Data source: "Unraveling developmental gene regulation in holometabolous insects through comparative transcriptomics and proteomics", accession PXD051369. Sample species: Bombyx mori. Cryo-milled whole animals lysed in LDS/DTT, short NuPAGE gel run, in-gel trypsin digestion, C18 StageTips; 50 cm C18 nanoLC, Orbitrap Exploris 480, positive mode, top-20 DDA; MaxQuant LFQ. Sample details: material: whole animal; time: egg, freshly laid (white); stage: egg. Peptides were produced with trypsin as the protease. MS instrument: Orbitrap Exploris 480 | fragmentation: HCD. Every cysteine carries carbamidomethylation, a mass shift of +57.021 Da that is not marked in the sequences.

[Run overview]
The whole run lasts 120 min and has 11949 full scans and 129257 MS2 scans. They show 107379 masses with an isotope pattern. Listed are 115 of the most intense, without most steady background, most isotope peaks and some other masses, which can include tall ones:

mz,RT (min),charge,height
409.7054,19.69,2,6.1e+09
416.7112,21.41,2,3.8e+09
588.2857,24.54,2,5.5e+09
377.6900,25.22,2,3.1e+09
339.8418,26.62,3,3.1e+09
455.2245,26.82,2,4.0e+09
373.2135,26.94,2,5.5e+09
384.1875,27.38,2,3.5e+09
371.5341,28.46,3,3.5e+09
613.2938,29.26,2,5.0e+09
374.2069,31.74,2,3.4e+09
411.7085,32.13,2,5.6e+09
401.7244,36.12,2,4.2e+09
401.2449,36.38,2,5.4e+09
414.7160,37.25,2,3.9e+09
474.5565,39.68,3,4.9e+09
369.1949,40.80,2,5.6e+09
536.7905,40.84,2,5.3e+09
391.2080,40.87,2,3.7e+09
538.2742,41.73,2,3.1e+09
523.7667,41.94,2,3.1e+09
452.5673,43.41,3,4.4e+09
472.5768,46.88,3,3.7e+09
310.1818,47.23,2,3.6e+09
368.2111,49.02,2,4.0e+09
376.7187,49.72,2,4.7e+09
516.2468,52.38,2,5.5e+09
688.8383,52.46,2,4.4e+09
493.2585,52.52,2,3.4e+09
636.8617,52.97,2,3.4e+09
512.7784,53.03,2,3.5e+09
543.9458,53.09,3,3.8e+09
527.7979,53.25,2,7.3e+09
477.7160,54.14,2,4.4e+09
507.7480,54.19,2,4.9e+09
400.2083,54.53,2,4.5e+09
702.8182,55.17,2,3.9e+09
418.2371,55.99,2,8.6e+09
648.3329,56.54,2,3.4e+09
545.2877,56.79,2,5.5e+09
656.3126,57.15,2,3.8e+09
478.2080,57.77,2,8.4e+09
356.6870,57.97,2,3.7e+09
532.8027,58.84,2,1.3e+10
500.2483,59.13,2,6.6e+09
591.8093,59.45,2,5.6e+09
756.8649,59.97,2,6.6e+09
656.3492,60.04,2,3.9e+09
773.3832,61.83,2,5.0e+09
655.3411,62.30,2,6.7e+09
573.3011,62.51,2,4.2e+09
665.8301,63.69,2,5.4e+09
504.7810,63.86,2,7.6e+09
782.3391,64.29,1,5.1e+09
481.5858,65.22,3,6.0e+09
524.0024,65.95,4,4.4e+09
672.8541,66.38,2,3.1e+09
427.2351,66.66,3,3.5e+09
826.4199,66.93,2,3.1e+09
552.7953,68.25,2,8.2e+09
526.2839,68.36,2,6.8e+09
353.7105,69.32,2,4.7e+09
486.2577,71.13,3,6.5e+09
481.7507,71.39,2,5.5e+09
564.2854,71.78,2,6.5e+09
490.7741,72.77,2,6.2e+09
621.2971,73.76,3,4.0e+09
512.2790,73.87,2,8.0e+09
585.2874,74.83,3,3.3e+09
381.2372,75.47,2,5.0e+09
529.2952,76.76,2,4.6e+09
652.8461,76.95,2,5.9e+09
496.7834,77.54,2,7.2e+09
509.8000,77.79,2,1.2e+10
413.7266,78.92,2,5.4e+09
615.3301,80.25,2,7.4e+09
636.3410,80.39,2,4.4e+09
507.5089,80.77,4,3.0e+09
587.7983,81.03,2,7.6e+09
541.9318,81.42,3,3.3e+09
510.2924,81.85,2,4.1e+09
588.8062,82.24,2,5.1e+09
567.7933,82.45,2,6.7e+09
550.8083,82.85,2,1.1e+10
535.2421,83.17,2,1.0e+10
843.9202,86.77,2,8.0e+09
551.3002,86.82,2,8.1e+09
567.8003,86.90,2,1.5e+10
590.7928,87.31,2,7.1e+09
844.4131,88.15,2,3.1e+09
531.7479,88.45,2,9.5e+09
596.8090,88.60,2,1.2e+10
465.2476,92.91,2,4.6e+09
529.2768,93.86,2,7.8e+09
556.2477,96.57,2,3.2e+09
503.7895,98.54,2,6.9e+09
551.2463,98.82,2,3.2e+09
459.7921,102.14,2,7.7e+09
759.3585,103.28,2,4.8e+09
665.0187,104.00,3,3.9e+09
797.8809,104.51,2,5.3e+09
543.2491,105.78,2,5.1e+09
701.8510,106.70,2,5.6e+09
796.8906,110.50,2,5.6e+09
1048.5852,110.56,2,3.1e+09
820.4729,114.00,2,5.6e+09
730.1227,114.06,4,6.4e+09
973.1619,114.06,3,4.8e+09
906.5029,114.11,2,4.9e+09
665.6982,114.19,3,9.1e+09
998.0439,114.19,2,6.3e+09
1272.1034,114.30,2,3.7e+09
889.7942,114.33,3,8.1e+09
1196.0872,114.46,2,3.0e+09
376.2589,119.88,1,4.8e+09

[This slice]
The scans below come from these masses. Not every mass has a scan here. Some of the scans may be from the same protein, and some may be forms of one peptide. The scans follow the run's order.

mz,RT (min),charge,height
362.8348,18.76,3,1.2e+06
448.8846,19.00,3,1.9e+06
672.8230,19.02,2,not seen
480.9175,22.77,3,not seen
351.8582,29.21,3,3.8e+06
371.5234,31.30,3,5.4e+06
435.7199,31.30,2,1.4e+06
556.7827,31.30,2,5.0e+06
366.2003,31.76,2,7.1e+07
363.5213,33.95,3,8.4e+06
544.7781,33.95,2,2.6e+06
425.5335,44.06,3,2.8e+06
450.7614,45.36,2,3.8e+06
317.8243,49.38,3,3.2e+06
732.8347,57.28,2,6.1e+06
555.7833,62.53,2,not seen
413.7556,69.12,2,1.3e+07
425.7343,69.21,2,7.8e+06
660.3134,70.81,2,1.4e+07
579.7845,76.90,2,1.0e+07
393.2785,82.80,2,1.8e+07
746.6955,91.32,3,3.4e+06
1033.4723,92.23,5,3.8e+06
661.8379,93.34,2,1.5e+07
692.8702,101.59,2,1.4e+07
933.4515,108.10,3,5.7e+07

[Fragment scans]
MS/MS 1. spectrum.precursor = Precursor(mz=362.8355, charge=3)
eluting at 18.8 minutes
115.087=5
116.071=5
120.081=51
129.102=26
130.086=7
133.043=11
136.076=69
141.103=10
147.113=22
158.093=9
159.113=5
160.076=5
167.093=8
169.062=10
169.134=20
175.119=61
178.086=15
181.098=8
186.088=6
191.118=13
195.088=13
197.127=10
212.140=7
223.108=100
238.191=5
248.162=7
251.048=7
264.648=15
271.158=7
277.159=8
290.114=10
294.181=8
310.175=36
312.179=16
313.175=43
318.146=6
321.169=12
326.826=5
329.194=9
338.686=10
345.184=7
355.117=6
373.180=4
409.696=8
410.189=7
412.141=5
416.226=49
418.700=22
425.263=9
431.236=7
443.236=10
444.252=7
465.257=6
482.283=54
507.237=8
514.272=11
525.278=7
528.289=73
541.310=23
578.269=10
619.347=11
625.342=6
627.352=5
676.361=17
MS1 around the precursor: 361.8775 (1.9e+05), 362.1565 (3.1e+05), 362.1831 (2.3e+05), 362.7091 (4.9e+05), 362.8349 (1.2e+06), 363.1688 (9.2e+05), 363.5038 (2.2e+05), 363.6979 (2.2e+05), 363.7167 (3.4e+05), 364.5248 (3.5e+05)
ID: SYCGHGIHR (confidence 99%)
From: Methionine aminopeptidase (A0A8R2HPT5)
Assignments: Imm-C(cam) at 133.043, Imm-Y at 136.076, y1-NH3 at 158.093, y1 at 175.119, a2 at 223.108, y5(2+) at 310.175, y2 at 312.179, y6(2+) at 338.686, int. CGH at 355.117, y7-NH3(2+) at 410.189, int. CGHG at 412.141, y7(2+) at 418.700, y3 at 425.263, y4-NH3 at 465.257, y4 at 482.283, y5 at 619.347, y6 at 676.361

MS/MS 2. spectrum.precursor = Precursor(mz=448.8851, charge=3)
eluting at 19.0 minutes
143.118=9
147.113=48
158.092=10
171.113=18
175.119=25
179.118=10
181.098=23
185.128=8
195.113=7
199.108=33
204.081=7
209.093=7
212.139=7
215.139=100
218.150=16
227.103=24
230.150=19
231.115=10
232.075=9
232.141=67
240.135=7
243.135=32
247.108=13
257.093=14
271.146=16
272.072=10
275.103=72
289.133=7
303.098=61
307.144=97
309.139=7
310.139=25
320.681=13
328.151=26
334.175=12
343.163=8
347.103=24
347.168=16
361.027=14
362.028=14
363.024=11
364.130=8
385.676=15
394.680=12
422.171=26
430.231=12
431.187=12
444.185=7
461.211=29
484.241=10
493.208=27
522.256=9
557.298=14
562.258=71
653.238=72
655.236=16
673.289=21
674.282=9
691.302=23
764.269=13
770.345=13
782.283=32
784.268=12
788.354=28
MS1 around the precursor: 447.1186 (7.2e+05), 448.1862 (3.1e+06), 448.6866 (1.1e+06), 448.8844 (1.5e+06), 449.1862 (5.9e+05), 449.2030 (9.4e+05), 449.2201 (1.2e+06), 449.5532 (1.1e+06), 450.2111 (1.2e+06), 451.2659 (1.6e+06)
ID: TKPTEPETNDGR (confidence 99%)
From: C2 domain-containing protein (A0A8R2AJP2)
Assignments: y1-NH3 at 158.092, y1 at 175.119, b2-H2O at 212.139, b2 at 230.150, y2 at 232.141, int. PTE-H2O at 310.139, int. PTE at 328.151, y3 at 347.168, y7-H2O(2+) at 385.676, y7(2+) at 394.680, y4-NH3 at 444.185, y4 at 461.211, b5 at 557.298, y5 at 562.258, y6-H2O at 673.289, y6 at 691.302, y7-H2O at 770.345, y7 at 788.354

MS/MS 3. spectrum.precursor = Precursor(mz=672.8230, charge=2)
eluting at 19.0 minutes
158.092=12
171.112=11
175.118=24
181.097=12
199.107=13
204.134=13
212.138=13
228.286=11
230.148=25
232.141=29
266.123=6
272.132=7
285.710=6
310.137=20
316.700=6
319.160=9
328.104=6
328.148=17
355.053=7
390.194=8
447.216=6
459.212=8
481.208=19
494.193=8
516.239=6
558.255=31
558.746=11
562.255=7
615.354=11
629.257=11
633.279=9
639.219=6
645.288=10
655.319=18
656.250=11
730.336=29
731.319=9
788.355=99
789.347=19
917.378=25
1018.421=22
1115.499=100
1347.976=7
The same neutral mass as scan 2, at another charge and at about the same time. The peaks in common include scan 2's b2, y1, y2, y5 and y7.
ID: TKPTEPETNDGR (confidence 99%)
From: C2 domain-containing protein (A0A8R2AJP2)
Assignments: y1-NH3 at 158.092, int. PT-CO at 171.112, y1 at 175.118, int. PT-H2O at 181.097, int. PT at 199.107, b2-H2O at 212.138, b2 at 230.148, y2 at 232.141, int. PTE-H2O at 310.137, b6-NH3(2+) at 319.160, int. PTE at 328.148, y10(2+) at 558.255, y5 at 562.255, y7 at 788.355, y8 at 917.378, y10 at 1115.499

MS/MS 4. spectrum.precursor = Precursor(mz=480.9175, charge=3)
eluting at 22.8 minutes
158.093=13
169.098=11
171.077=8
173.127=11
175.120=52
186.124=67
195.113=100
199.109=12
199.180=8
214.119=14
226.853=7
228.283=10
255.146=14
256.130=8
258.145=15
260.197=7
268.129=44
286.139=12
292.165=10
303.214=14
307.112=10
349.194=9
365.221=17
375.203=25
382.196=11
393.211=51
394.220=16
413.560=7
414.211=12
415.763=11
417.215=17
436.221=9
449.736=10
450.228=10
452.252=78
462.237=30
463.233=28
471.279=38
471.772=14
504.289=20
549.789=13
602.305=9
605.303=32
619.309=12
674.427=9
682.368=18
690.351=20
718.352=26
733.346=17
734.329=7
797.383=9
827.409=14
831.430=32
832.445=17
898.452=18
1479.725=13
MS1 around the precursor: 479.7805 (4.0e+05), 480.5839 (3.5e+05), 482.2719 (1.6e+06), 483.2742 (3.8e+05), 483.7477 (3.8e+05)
ID: NVQSIAHADSNKR as its M+1 isotope (confidence 99%)
From: AND1/Ctf4 (100216497, B6VAC6)
Assignments: y1-NH3 at 158.093, y1 at 175.120, a2 at 186.124, b2 at 214.119, y2 at 303.214, y7(2+) at 414.211, y8(2+) at 449.736, y4 at 504.289, y10(2+) at 549.789, y11-NH3(2+) at 605.303, y5 at 619.309, y6 at 690.351, y7 at 827.409, y8 at 898.452

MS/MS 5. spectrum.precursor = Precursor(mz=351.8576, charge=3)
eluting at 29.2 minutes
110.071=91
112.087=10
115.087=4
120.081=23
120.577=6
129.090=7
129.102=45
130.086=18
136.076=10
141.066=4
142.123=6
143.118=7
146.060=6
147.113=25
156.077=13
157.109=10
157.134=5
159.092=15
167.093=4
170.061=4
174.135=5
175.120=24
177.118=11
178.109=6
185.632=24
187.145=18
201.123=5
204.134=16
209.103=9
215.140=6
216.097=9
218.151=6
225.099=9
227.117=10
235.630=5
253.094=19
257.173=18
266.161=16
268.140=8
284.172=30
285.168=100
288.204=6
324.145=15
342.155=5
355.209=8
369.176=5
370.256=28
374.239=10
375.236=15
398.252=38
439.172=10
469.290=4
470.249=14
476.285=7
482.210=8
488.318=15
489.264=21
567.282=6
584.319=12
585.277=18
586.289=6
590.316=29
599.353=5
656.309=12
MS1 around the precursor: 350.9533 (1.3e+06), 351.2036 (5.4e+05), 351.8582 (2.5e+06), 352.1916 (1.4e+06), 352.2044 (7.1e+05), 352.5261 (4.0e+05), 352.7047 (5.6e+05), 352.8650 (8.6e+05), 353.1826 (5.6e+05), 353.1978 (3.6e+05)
ID: RQIADWHK (confidence 99%)
From: C2 domain-containing protein (A0A8R2AJP2)
Assignments: Imm-H at 110.071, Imm-R-NH3 at 112.087, y1-H2O at 129.102, y1-NH3 at 130.086, y1 at 147.113, Imm-W at 159.092, y3-NH3(2+) at 227.117, y3(2+) at 235.630, a2 at 257.173, y2-H2O at 266.161, b2-NH3 at 268.140, y2 at 284.172, b2 at 285.168, int. WH at 324.145, a3 at 370.256, b3 at 398.252, int. DWH at 439.172, b4 at 469.290, y3 at 470.249, b5 at 584.319, y4 at 585.277

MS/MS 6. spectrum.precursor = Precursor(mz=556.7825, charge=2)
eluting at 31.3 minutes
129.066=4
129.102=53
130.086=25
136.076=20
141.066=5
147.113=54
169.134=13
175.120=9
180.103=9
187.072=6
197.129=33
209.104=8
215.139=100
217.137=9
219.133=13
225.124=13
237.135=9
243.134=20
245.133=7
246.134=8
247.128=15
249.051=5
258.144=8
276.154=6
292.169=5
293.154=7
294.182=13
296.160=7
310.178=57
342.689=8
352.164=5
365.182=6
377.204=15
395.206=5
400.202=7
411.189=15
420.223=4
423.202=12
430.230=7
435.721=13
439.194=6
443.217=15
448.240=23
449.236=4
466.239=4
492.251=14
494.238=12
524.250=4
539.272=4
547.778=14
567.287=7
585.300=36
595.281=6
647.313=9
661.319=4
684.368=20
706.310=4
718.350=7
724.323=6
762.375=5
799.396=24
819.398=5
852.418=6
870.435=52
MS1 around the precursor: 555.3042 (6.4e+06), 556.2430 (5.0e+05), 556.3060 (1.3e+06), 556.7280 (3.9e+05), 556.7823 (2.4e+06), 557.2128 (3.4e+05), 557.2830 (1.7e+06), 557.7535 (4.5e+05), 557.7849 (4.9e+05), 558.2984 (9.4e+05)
ID: ELADVHATEK (confidence 99%)
From: C2 domain-containing protein (A0A8R2AJP2)
Assignments: y1-H2O at 129.102, y1-NH3 at 130.086, y1 at 147.113, int. AD at 187.072, int. HA at 209.104, a2 at 215.139, b2-H2O at 225.124, int. VH at 237.135, b2 at 243.134, y2-H2O at 258.144, y2 at 276.154, y5(2+) at 293.154, b3-H2O at 296.160, y6(2+) at 342.689, int. DVH at 352.164, y3 at 377.204, y7(2+) at 400.202, b4-H2O at 411.189, int. ADVH at 423.202, y4-H2O at 430.230, y8(2+) at 435.721, int. HATE at 439.194, y4 at 448.240, parent-H2O(2+) at 547.778, y5-H2O at 567.287, y5 at 585.300, b6-H2O at 647.313, y6 at 684.368, b7-H2O at 718.350, y7 at 799.396, b8-H2O at 819.398, y8-H2O at 852.418, y8 at 870.435

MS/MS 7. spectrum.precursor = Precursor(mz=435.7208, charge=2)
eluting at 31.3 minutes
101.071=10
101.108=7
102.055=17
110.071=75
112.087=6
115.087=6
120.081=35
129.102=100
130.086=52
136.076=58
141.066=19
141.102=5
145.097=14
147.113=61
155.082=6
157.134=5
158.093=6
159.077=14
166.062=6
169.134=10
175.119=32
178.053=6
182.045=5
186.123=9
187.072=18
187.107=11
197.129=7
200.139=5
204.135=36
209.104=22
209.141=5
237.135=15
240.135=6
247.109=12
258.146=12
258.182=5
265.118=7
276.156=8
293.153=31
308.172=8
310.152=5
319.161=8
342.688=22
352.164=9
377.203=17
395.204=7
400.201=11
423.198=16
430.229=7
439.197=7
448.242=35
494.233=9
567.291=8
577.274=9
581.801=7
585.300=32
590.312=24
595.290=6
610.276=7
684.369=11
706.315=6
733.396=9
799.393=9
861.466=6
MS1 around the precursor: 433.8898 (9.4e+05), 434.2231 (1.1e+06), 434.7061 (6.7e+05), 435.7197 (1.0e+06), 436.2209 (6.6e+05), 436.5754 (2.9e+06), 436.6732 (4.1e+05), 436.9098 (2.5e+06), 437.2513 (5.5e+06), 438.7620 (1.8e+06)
Compared with scan 6, the neutral mass is about 242.12 Da lighter. The two peak together, so the shorter may have broken off the longer in the ion source. Recurring here: scan 6's y3, y4, y5, y5(2+), y6, y6(2+), y7 and y7(2+).
ID: ADVHATEK (confidence 99%)
From: C2 domain-containing protein (A0A8R2AJP2)
Assignments: Imm-K at 101.108, Imm-E at 102.055, Imm-H at 110.071, y1-H2O at 129.102, y1-NH3 at 130.086, y1 at 147.113, a2 at 159.077, b2 at 187.072, int. HA at 209.104, int. VH-CO at 209.141, int. VH at 237.135, a3 at 258.146, y2 at 276.156, y5(2+) at 293.153, int. VHA at 308.172, int. HAT at 310.152, y6(2+) at 342.688, int. DVH at 352.164, y3 at 377.203, a4 at 395.204, y7(2+) at 400.201, b4 at 423.198, y4-H2O at 430.229, int. HATE at 439.197, y4 at 448.242, b5 at 494.233, y5-H2O at 567.291, b6-H2O at 577.274, y5 at 585.300, b6 at 595.290, y6 at 684.369, b7-H2O at 706.315, y7 at 799.393

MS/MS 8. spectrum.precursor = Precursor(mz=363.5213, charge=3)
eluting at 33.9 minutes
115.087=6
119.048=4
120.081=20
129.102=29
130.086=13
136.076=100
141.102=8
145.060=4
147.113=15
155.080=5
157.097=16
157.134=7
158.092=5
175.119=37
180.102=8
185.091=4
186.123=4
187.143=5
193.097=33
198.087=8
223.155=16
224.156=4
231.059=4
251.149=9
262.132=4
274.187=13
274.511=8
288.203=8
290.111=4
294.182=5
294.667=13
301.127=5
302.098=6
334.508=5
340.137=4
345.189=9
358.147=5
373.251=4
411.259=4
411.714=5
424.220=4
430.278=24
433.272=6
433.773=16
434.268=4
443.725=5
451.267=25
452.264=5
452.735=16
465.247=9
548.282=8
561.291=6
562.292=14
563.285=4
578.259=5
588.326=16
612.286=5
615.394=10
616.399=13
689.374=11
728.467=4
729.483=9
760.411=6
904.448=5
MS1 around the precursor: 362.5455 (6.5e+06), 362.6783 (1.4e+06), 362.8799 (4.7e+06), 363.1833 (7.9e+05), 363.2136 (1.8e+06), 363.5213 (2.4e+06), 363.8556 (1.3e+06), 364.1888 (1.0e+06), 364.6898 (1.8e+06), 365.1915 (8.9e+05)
ID: SPGSATHYLR (confidence 99%)
From: C2 domain-containing protein (A0A8R2AJP2)
Assignments: Imm-Y at 136.076, int. GS at 145.060, int. PG at 155.080, a2 at 157.097, y1-NH3 at 158.092, y1 at 175.119, b2 at 185.091, y2 at 288.203, y4(2+) at 294.667, int. HY at 301.127, y9(3+) at 334.508, y5(2+) at 345.189, y3 at 451.267, y8(2+) at 452.735, y4 at 588.326, y5 at 689.374, y6 at 760.411

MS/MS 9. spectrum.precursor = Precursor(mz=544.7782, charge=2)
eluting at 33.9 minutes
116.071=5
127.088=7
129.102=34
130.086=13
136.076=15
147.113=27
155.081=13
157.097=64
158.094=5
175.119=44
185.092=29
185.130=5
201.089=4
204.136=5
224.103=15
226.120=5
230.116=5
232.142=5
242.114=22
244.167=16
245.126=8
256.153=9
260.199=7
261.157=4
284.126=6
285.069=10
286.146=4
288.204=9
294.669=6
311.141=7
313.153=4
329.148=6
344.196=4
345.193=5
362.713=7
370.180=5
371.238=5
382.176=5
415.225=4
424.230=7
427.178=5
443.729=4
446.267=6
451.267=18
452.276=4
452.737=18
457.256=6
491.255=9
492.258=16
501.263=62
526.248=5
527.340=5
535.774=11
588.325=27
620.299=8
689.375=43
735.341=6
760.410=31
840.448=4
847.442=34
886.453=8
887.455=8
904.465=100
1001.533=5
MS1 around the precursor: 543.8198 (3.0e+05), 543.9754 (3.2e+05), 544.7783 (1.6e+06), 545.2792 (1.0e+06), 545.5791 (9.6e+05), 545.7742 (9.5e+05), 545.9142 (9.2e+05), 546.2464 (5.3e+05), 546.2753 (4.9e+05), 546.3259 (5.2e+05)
Same neutral mass as scan 8, at another charge and at about the same time. Shared peaks include scan 8's y1, y2, y3, y4, y5, y5(2+), y6 and y8(2+).
ID: SPGSATHYLR (confidence 99%)
From: C2 domain-containing protein (A0A8R2AJP2)
Assignments: int. PG-CO at 127.088, Imm-Y at 136.076, int. PG at 155.081, a2 at 157.097, y1-NH3 at 158.094, y1 at 175.119, b2 at 185.092, b3-H2O at 224.103, b3 at 242.114, y2 at 288.204, int. PGSA at 313.153, b4 at 329.148, y5(2+) at 345.193, b5-H2O at 382.176, y7(2+) at 424.230, y8-H2O(2+) at 443.729, y3 at 451.267, y8(2+) at 452.737, y9-H2O(2+) at 492.258, y9(2+) at 501.263, parent-H2O(2+) at 535.774, y4 at 588.325, y5 at 689.375, y6 at 760.410, y7 at 847.442, y8-H2O at 886.453, y8-H2O 13C at 887.455, y8 at 904.465

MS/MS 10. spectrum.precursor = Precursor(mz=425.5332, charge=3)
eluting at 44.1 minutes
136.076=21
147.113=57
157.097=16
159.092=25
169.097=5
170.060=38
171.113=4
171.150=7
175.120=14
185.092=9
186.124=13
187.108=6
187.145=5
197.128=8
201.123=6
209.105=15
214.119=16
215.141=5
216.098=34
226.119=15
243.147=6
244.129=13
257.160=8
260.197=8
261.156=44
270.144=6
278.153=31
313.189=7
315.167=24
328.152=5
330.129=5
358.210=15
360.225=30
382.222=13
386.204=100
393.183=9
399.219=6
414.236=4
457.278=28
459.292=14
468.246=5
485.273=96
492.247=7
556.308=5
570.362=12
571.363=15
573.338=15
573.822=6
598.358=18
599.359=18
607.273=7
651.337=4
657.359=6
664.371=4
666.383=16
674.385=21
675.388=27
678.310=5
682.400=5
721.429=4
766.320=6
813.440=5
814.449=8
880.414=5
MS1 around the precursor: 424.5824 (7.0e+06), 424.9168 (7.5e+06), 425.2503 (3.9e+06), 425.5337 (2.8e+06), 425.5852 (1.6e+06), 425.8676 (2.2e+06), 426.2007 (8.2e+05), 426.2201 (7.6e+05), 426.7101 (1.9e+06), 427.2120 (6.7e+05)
ID: WAHTTADVDMK (confidence 90%)
From: AND1/Ctf4 (100216497, B6VAC6)
Assignments: y1 at 147.113, Imm-W at 159.092, y2 at 278.153, y3 at 393.183, y4 at 492.247, y5 at 607.273, y6 at 678.310, y8 at 880.414

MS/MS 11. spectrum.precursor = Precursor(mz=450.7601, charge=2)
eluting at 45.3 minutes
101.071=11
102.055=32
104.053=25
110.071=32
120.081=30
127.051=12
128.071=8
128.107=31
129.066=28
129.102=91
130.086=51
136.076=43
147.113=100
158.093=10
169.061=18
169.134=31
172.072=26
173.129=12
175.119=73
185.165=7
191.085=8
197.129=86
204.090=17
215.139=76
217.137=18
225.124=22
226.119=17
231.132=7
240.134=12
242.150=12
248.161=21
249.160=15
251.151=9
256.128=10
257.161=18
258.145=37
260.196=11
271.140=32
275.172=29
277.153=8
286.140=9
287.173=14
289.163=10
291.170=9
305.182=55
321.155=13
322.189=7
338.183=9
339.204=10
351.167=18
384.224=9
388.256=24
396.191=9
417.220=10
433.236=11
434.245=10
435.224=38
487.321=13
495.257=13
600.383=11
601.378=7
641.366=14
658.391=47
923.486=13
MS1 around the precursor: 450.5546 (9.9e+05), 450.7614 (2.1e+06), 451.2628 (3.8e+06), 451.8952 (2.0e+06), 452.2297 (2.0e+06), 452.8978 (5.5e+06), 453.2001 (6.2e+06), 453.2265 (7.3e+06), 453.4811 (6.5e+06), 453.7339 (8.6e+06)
ID: EIGNVIQK (confidence 98%)
From: Methionine aminopeptidase (A0A8R2HPT5)
Assignments: Imm-Q at 101.071, a1 at 102.055, y1-H2O at 129.102, y1-NH3 at 130.086, y1 at 147.113, a2 at 215.139, b2-H2O at 225.124, y2-H2O at 257.161, y2-NH3 at 258.145, int. GNV at 271.140, y2 at 275.172, int. IGNV at 384.224, y3 at 388.256, b4-H2O at 396.191, y4 at 487.321, b5-H2O at 495.257, y6-NH3 at 641.366, y6 at 658.391

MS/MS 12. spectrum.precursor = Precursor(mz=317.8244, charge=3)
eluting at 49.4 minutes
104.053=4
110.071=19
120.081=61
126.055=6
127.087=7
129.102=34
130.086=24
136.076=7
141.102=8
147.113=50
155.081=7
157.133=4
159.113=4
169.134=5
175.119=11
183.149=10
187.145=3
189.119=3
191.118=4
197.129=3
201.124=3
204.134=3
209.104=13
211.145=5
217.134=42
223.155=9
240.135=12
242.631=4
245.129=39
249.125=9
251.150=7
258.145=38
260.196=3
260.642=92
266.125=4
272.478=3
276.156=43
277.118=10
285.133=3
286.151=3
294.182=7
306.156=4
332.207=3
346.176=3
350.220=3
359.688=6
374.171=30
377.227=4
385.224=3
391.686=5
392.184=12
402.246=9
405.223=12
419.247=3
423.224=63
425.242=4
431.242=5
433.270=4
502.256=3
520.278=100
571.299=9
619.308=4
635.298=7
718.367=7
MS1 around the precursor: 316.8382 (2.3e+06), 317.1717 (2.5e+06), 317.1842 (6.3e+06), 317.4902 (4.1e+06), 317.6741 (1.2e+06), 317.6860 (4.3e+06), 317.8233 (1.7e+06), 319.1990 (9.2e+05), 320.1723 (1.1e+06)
ID: unassigned

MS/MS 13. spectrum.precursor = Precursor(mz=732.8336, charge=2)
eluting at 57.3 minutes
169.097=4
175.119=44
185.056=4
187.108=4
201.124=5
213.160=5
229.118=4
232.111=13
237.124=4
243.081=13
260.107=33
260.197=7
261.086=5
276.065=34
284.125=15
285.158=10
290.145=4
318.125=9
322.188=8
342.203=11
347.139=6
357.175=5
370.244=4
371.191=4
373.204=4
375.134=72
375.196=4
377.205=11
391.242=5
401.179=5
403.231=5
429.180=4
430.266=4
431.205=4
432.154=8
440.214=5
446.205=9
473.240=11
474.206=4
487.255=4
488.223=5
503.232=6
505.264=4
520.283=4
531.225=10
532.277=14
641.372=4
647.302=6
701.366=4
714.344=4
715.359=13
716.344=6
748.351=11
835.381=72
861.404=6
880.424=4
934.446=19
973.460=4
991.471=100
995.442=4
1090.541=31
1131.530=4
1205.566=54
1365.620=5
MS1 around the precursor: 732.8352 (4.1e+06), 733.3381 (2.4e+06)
ID: VCDVGVSTDEIDR (confidence 99%)
From: Methionine aminopeptidase (A0A8R2HPT5)
Assignments: int. VS-H2O at 169.097, y1 at 175.119, int. VS at 187.108, int. ID-CO at 201.124, int. ID at 229.118, a2 at 232.111, b2 at 260.107, int. CD at 276.065, y2 at 290.145, a3 at 347.139, int. DVGV at 371.191, b3 at 375.134, y3 at 403.231, int. CDVG at 432.154, a4 at 446.205, b4 at 474.206, a5 at 503.232, b5 at 531.225, y4 at 532.277, y5 at 647.302, y6 at 748.351, y7 at 835.381, y8 at 934.446, y9-H2O at 973.460, y9 at 991.471, y10 at 1090.541, y11 at 1205.566

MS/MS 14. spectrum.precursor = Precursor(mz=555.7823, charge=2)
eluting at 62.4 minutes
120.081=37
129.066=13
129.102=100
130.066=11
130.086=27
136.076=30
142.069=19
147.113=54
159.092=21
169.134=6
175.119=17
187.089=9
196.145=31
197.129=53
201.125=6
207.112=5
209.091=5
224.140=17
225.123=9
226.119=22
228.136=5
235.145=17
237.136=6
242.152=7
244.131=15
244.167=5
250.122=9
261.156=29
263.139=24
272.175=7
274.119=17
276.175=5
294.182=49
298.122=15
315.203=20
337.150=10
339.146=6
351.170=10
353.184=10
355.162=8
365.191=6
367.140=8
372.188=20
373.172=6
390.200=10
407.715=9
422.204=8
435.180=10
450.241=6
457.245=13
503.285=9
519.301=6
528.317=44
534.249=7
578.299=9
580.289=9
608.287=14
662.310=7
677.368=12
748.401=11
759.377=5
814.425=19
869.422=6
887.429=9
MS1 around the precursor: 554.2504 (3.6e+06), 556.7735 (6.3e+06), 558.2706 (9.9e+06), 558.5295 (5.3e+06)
ID: unidentified

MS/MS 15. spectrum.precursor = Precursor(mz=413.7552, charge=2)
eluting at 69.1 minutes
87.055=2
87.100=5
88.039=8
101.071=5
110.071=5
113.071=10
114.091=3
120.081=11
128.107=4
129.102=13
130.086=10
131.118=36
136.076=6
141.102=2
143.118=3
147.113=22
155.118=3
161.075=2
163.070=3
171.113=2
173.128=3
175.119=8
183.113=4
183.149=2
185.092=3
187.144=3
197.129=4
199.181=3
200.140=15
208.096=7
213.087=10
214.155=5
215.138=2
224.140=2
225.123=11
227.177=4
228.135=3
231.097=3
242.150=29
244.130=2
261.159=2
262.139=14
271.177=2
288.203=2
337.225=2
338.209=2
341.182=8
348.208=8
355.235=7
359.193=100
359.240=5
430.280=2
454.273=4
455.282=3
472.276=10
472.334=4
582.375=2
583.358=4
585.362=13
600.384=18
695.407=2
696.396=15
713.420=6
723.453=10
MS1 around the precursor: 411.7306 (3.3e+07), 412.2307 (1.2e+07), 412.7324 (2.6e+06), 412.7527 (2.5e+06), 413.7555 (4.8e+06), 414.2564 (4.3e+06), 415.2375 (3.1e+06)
ID: LQLLPDK (confidence 99%)
From: C2 domain-containing protein (A0A8R2AJP2)
Assignments: Imm-D at 88.039, Imm-Q at 101.071, y1-H2O at 129.102, y1-NH3 at 130.086, y1 at 147.113, int. PD-CO at 185.092, int. LL-CO at 199.181, int. PD at 213.087, a2 at 214.155, b2-H2O at 224.140, b2-NH3 at 225.123, int. LL at 227.177, b2 at 242.150, y2-H2O at 244.130, y2 at 262.139, b3-H2O at 337.225, b3-NH3 at 338.209, y3-H2O at 341.182, y6-H2O(2+) at 348.208, b3 at 355.235, y3 at 359.193, y4 at 472.276, y5 at 585.362, y6-H2O at 695.407, y6-NH3 at 696.396, y6 at 713.420

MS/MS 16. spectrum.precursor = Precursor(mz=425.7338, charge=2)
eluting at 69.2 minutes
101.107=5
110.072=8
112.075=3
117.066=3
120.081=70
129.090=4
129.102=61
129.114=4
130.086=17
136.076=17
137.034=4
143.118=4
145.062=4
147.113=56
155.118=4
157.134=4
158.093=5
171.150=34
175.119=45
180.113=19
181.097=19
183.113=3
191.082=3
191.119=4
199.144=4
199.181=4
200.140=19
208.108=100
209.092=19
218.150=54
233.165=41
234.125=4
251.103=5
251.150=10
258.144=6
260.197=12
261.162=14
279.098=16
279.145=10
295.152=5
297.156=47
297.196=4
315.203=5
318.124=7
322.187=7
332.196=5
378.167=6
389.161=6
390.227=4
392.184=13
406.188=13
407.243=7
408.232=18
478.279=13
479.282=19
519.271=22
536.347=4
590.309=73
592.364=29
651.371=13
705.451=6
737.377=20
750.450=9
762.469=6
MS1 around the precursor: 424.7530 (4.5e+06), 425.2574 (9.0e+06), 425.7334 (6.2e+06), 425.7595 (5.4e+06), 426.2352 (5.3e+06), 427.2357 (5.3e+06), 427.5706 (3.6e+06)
ID: LFALACR (confidence 80%)
From: AND1/Ctf4 (100216497, B6VAC6), if the peptide is right
Assignments: Imm-F at 120.081, Imm-R at 129.114, y1-NH3 at 158.093, y1 at 175.119, a2 at 233.165, b2 at 261.162, y2-NH3 at 318.124, b3 at 332.196, y3-NH3 at 389.161, y3 at 406.188, y4 at 519.271, y5 at 590.309, y6 at 737.377

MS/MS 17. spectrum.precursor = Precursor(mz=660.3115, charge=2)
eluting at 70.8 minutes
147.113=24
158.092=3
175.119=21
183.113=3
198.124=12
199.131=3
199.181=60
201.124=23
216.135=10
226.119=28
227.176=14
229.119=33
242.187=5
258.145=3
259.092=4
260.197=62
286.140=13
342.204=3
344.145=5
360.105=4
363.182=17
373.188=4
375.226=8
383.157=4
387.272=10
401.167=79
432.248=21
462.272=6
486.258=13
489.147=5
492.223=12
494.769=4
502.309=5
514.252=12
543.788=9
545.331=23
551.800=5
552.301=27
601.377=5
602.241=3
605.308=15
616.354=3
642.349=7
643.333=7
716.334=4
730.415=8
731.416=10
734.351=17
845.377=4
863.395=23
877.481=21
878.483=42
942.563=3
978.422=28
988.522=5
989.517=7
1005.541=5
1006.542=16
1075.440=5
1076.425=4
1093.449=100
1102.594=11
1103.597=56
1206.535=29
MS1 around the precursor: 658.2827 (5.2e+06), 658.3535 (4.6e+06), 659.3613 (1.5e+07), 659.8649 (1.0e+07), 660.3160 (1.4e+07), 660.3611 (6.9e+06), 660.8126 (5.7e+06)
ID: ILDDEEIEGMR (confidence 99%)
From: Methionine aminopeptidase (A0A8R2HPT5)
Assignments: y1-NH3 at 158.092, y1 at 175.119, a2 at 199.181, b2 at 227.176, b3 at 342.204, int. LDD at 344.145, int. DDE at 360.105, y3 at 363.182, int. DDEE at 489.147, y4 at 492.223, y5 at 605.308, y6-H2O at 716.334, y6 at 734.351, y7-H2O at 845.377, y7 at 863.395, y8 at 978.422, y9-H2O at 1075.440, y9-NH3 at 1076.425, y9 at 1093.449, y10 at 1206.535
Probably co-isolated: SKPQFEVDLVR [z=2] - b2 at 216.135, y3 at 387.272, y6 at 730.415, y7 at 877.481, y8 at 1005.541, y9 at 1102.594

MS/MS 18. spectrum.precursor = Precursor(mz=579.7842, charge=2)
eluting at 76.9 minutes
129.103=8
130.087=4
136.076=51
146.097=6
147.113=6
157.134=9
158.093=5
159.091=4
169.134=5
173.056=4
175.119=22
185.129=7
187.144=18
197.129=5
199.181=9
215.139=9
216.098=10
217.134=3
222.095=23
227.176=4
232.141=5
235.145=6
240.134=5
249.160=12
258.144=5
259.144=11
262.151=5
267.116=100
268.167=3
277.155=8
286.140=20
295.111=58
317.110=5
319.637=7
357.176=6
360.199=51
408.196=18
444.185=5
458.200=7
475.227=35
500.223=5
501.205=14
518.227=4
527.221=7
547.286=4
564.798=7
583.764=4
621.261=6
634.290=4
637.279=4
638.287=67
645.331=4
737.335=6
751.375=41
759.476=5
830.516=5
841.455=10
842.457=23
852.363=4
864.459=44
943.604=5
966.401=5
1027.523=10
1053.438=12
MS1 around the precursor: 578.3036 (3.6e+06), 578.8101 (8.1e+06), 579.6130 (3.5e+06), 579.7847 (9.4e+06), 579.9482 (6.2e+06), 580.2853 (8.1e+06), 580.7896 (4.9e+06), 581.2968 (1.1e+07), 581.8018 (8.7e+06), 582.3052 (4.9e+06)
ID: MYLLYN[Deamidated]GQR (confidence 99%)
From: C2 domain-containing protein (A0A8R2AJP2)
Assignments: Imm-Y at 136.076, y1-NH3 at 158.093, int. N[Deamidated]G at 173.056, y1 at 175.119, int. LL-CO at 199.181, int. LL at 227.176, int. YL-CO at 249.160, a2 at 267.116, int. YL at 277.155, b2 at 295.111, y3 at 360.199, b3 at 408.196, y4-NH3 at 458.200, y4 at 475.227, y5-NH3 at 621.261, y5 at 638.287, y6 at 751.375, y7 at 864.459, y8 at 1027.523

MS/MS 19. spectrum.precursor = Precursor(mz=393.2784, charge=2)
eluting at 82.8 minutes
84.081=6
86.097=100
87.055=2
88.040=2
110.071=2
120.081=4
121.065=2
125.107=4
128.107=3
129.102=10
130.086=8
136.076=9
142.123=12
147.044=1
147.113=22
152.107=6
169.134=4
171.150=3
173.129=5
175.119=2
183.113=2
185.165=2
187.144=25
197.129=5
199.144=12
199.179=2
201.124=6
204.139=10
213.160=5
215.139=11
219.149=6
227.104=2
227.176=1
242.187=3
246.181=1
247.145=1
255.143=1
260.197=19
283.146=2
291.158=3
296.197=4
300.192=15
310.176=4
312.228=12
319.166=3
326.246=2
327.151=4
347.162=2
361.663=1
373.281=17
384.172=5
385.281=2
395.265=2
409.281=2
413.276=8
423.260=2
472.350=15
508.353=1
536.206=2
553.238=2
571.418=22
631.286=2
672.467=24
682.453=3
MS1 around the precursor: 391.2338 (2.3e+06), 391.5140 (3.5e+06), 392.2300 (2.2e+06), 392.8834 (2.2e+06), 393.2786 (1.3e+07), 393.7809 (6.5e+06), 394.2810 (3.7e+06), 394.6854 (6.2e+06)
ID: LTVVLLK (confidence 95%)
From: C2 domain-containing protein (A0A8R2AJP2)
Assignments: Imm-K-NH3 at 84.081, Imm-L/I at 86.097, y1-H2O at 129.102, y1-NH3 at 130.086, y1 at 147.113, int. VV-CO at 171.150, int. TV-CO at 173.129, int. TV-H2O at 183.113, int. VL-CO at 185.165, a2 at 187.144, b2-H2O at 197.129, int. VV at 199.144, int. LL-CO at 199.179, int. TV at 201.124, int. VL at 213.160, b2 at 215.139, int. LL at 227.176, y2-H2O at 242.187, y2 at 260.197, b3-H2O at 296.197, int. TVV at 300.192, int. VVL at 312.228, int. VLL at 326.246, y3 at 373.281, a4 at 385.281, b4-H2O at 395.265, b4 at 413.276, y4 at 472.350, b5-H2O at 508.353, y5 at 571.418, y6 at 672.467

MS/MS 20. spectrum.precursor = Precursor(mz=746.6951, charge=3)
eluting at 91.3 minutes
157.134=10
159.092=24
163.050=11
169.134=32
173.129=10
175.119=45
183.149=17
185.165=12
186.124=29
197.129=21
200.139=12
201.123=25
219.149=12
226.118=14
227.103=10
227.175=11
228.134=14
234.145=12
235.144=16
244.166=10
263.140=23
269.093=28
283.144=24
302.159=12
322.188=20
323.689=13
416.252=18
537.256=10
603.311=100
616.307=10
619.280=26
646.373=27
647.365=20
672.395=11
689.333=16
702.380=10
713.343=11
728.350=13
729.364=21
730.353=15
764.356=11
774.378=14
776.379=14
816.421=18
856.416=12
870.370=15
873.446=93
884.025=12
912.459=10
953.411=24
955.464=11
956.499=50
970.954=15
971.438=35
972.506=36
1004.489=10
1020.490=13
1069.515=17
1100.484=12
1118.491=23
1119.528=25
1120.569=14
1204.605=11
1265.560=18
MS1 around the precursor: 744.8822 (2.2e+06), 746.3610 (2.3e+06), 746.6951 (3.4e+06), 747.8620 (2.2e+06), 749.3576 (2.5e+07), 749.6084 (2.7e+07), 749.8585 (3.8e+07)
ID: GFHGDLNETFFVGNVPETTR as its M+1 isotope (confidence 90%)
From: Methionine aminopeptidase (A0A8R2HPT5)
Assignments: y1 at 175.119, y5(2+) at 302.159, y5 at 603.311, y6 at 702.380, y7 at 816.421, y8-NH3 at 856.416, b8 at 870.370, y8 at 873.446, b9-H2O at 953.411, y9 at 972.506, b10-H2O at 1100.484, b10 at 1118.491, b11 at 1265.560

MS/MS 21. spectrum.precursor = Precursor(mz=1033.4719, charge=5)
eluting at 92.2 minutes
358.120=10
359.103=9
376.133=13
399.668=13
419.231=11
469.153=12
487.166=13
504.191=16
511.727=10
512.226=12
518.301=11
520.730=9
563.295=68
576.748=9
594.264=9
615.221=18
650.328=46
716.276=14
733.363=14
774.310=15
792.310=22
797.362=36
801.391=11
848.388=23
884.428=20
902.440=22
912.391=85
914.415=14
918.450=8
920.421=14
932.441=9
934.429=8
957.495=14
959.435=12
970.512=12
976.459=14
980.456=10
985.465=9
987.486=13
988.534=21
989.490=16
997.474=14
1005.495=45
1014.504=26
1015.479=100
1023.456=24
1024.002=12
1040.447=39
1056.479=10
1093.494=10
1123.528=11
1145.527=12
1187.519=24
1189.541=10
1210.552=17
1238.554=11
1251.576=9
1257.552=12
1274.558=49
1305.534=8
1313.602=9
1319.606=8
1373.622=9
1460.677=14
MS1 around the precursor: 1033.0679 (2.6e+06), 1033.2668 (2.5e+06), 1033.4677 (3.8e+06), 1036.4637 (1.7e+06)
ID: unassigned

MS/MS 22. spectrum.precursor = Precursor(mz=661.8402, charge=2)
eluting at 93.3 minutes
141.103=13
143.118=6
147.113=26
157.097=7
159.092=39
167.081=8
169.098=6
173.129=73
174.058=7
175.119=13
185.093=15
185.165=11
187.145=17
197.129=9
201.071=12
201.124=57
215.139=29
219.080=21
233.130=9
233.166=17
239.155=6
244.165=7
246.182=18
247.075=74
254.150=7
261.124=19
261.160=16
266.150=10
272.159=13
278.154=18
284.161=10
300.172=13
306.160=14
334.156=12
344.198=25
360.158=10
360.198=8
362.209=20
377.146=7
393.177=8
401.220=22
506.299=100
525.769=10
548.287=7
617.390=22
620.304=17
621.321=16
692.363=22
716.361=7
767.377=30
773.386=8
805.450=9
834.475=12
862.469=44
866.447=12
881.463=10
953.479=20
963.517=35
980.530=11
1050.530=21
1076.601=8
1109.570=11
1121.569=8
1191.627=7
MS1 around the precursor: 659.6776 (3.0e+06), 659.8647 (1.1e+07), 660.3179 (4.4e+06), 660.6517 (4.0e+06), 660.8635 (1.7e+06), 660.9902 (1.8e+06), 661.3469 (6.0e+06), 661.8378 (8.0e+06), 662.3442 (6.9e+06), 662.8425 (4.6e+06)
ID: MDLTGLADPYVK (confidence 99%)
From: C2 domain-containing protein (A0A8R2AJP2)
Assignments: y1 at 147.113, a2 at 219.080, y2 at 246.182, b2 at 247.075, int. LTG-H2O at 254.150, int. LTG at 272.159, b3 at 360.158, y4 at 506.299, y5 at 621.321, y6 at 692.363, y7 at 805.450, y8 at 862.469, y9 at 963.517, y10 at 1076.601, y11 at 1191.627

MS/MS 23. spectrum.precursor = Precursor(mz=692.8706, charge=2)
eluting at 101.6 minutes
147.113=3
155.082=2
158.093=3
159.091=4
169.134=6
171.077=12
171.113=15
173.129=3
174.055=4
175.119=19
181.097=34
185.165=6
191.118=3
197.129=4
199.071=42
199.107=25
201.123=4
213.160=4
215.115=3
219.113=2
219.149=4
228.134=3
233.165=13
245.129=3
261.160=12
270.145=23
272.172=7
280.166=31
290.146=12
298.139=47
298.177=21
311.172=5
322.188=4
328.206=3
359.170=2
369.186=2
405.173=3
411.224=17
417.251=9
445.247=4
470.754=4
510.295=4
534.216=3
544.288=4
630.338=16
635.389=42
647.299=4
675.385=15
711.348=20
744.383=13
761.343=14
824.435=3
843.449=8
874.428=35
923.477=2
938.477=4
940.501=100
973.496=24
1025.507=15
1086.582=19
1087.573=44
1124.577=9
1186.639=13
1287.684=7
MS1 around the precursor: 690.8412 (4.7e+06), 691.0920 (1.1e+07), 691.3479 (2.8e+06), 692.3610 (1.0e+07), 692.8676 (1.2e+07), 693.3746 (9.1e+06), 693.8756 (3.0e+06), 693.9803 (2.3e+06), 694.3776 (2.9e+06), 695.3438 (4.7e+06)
ID: LFVSNIPYEFR (confidence 90%)
From: RRM domain-containing protein (A0A8R2APH0)
Assignments: y1-NH3 at 158.093, y1 at 175.119, a2 at 233.165, b2 at 261.160, y2 at 322.188, y5 at 711.348, y6 at 824.435, y7 at 938.477, y8 at 1025.507, y9 at 1124.577
Probably co-isolated: PTVFPVNPFNPR [z=2] - b2 at 199.107, y2 at 272.172, b3 at 298.177, b4 at 445.247, y5 at 630.338, y6 at 744.383, y7 at 843.449, y8 at 940.501, y9 at 1087.573, y10 at 1186.639, y11 at 1287.684

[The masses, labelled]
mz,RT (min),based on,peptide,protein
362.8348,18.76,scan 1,SYCGHGIHR,Methionine aminopeptidase (A0A8R2HPT5)
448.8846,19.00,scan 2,TKPTEPETNDGR,C2 domain-containing protein (A0A8R2AJP2)
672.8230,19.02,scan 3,TKPTEPETNDGR,C2 domain-containing protein (A0A8R2AJP2)
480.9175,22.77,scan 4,NVQSIAHADSNKR as its M+1 isotope,AND1/Ctf4 (B6VAC6)
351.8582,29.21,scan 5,RQIADWHK,C2 domain-containing protein (A0A8R2AJP2)
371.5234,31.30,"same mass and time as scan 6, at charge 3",ELADVHATEK,C2 domain-containing protein (A0A8R2AJP2)
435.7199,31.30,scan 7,ADVHATEK,C2 domain-containing protein (A0A8R2AJP2)
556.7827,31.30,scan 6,ELADVHATEK,C2 domain-containing protein (A0A8R2AJP2)
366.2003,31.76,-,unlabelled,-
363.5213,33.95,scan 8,SPGSATHYLR,C2 domain-containing protein (A0A8R2AJP2)
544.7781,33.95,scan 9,SPGSATHYLR,C2 domain-containing protein (A0A8R2AJP2)
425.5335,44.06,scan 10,WAHTTADVDMK,AND1/Ctf4 (B6VAC6)
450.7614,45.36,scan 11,EIGNVIQK,Methionine aminopeptidase (A0A8R2HPT5)
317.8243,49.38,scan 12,unlabelled,-
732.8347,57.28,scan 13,VCDVGVSTDEIDR,Methionine aminopeptidase (A0A8R2HPT5)
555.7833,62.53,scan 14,unlabelled,-
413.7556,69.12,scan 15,LQLLPDK,C2 domain-containing protein (A0A8R2AJP2)
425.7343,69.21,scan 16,LFALACR (uncertain),"AND1/Ctf4 (B6VAC6), if the peptide is right"
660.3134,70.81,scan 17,ILDDEEIEGMR,Methionine aminopeptidase (A0A8R2HPT5)
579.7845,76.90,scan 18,MYLLYN[Deamidated]GQR,C2 domain-containing protein (A0A8R2AJP2)
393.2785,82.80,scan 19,LTVVLLK,C2 domain-containing protein (A0A8R2AJP2)
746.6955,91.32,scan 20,GFHGDLNETFFVGNVPETTR as its M+1 isotope,Methionine aminopeptidase (A0A8R2HPT5)
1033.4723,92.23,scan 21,unlabelled,-
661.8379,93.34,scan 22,MDLTGLADPYVK,C2 domain-containing protein (A0A8R2AJP2)
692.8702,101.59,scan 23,LFVSNIPYEFR,RRM domain-containing protein (A0A8R2APH0)
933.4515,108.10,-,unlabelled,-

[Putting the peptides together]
- Scans 1, 11, 13, 17 and 20: 5 peptides of Methionine aminopeptidase (A0A8R2HPT5). These scans cover residues 174-184, 200-212, 271-290, 315-322 and 334-342 of its 438 residues.
- Scans 2, 3, 5, 6, 7, 8, 9, 15, 18, 19 and 22: 9 peptides of C2 domain-containing protein (A0A8R2AJP2). These scans cover residues 82-91, 145-166, 207-213, 317-323, 330-350 and 430-437 of its 440 residues.
- Scans 4 and 10: 2 peptides of AND1/Ctf4 (100216497, B6VAC6). These scans cover residues 678-688 and 897-909 of its 937 residues. Scan 16 may belong here too.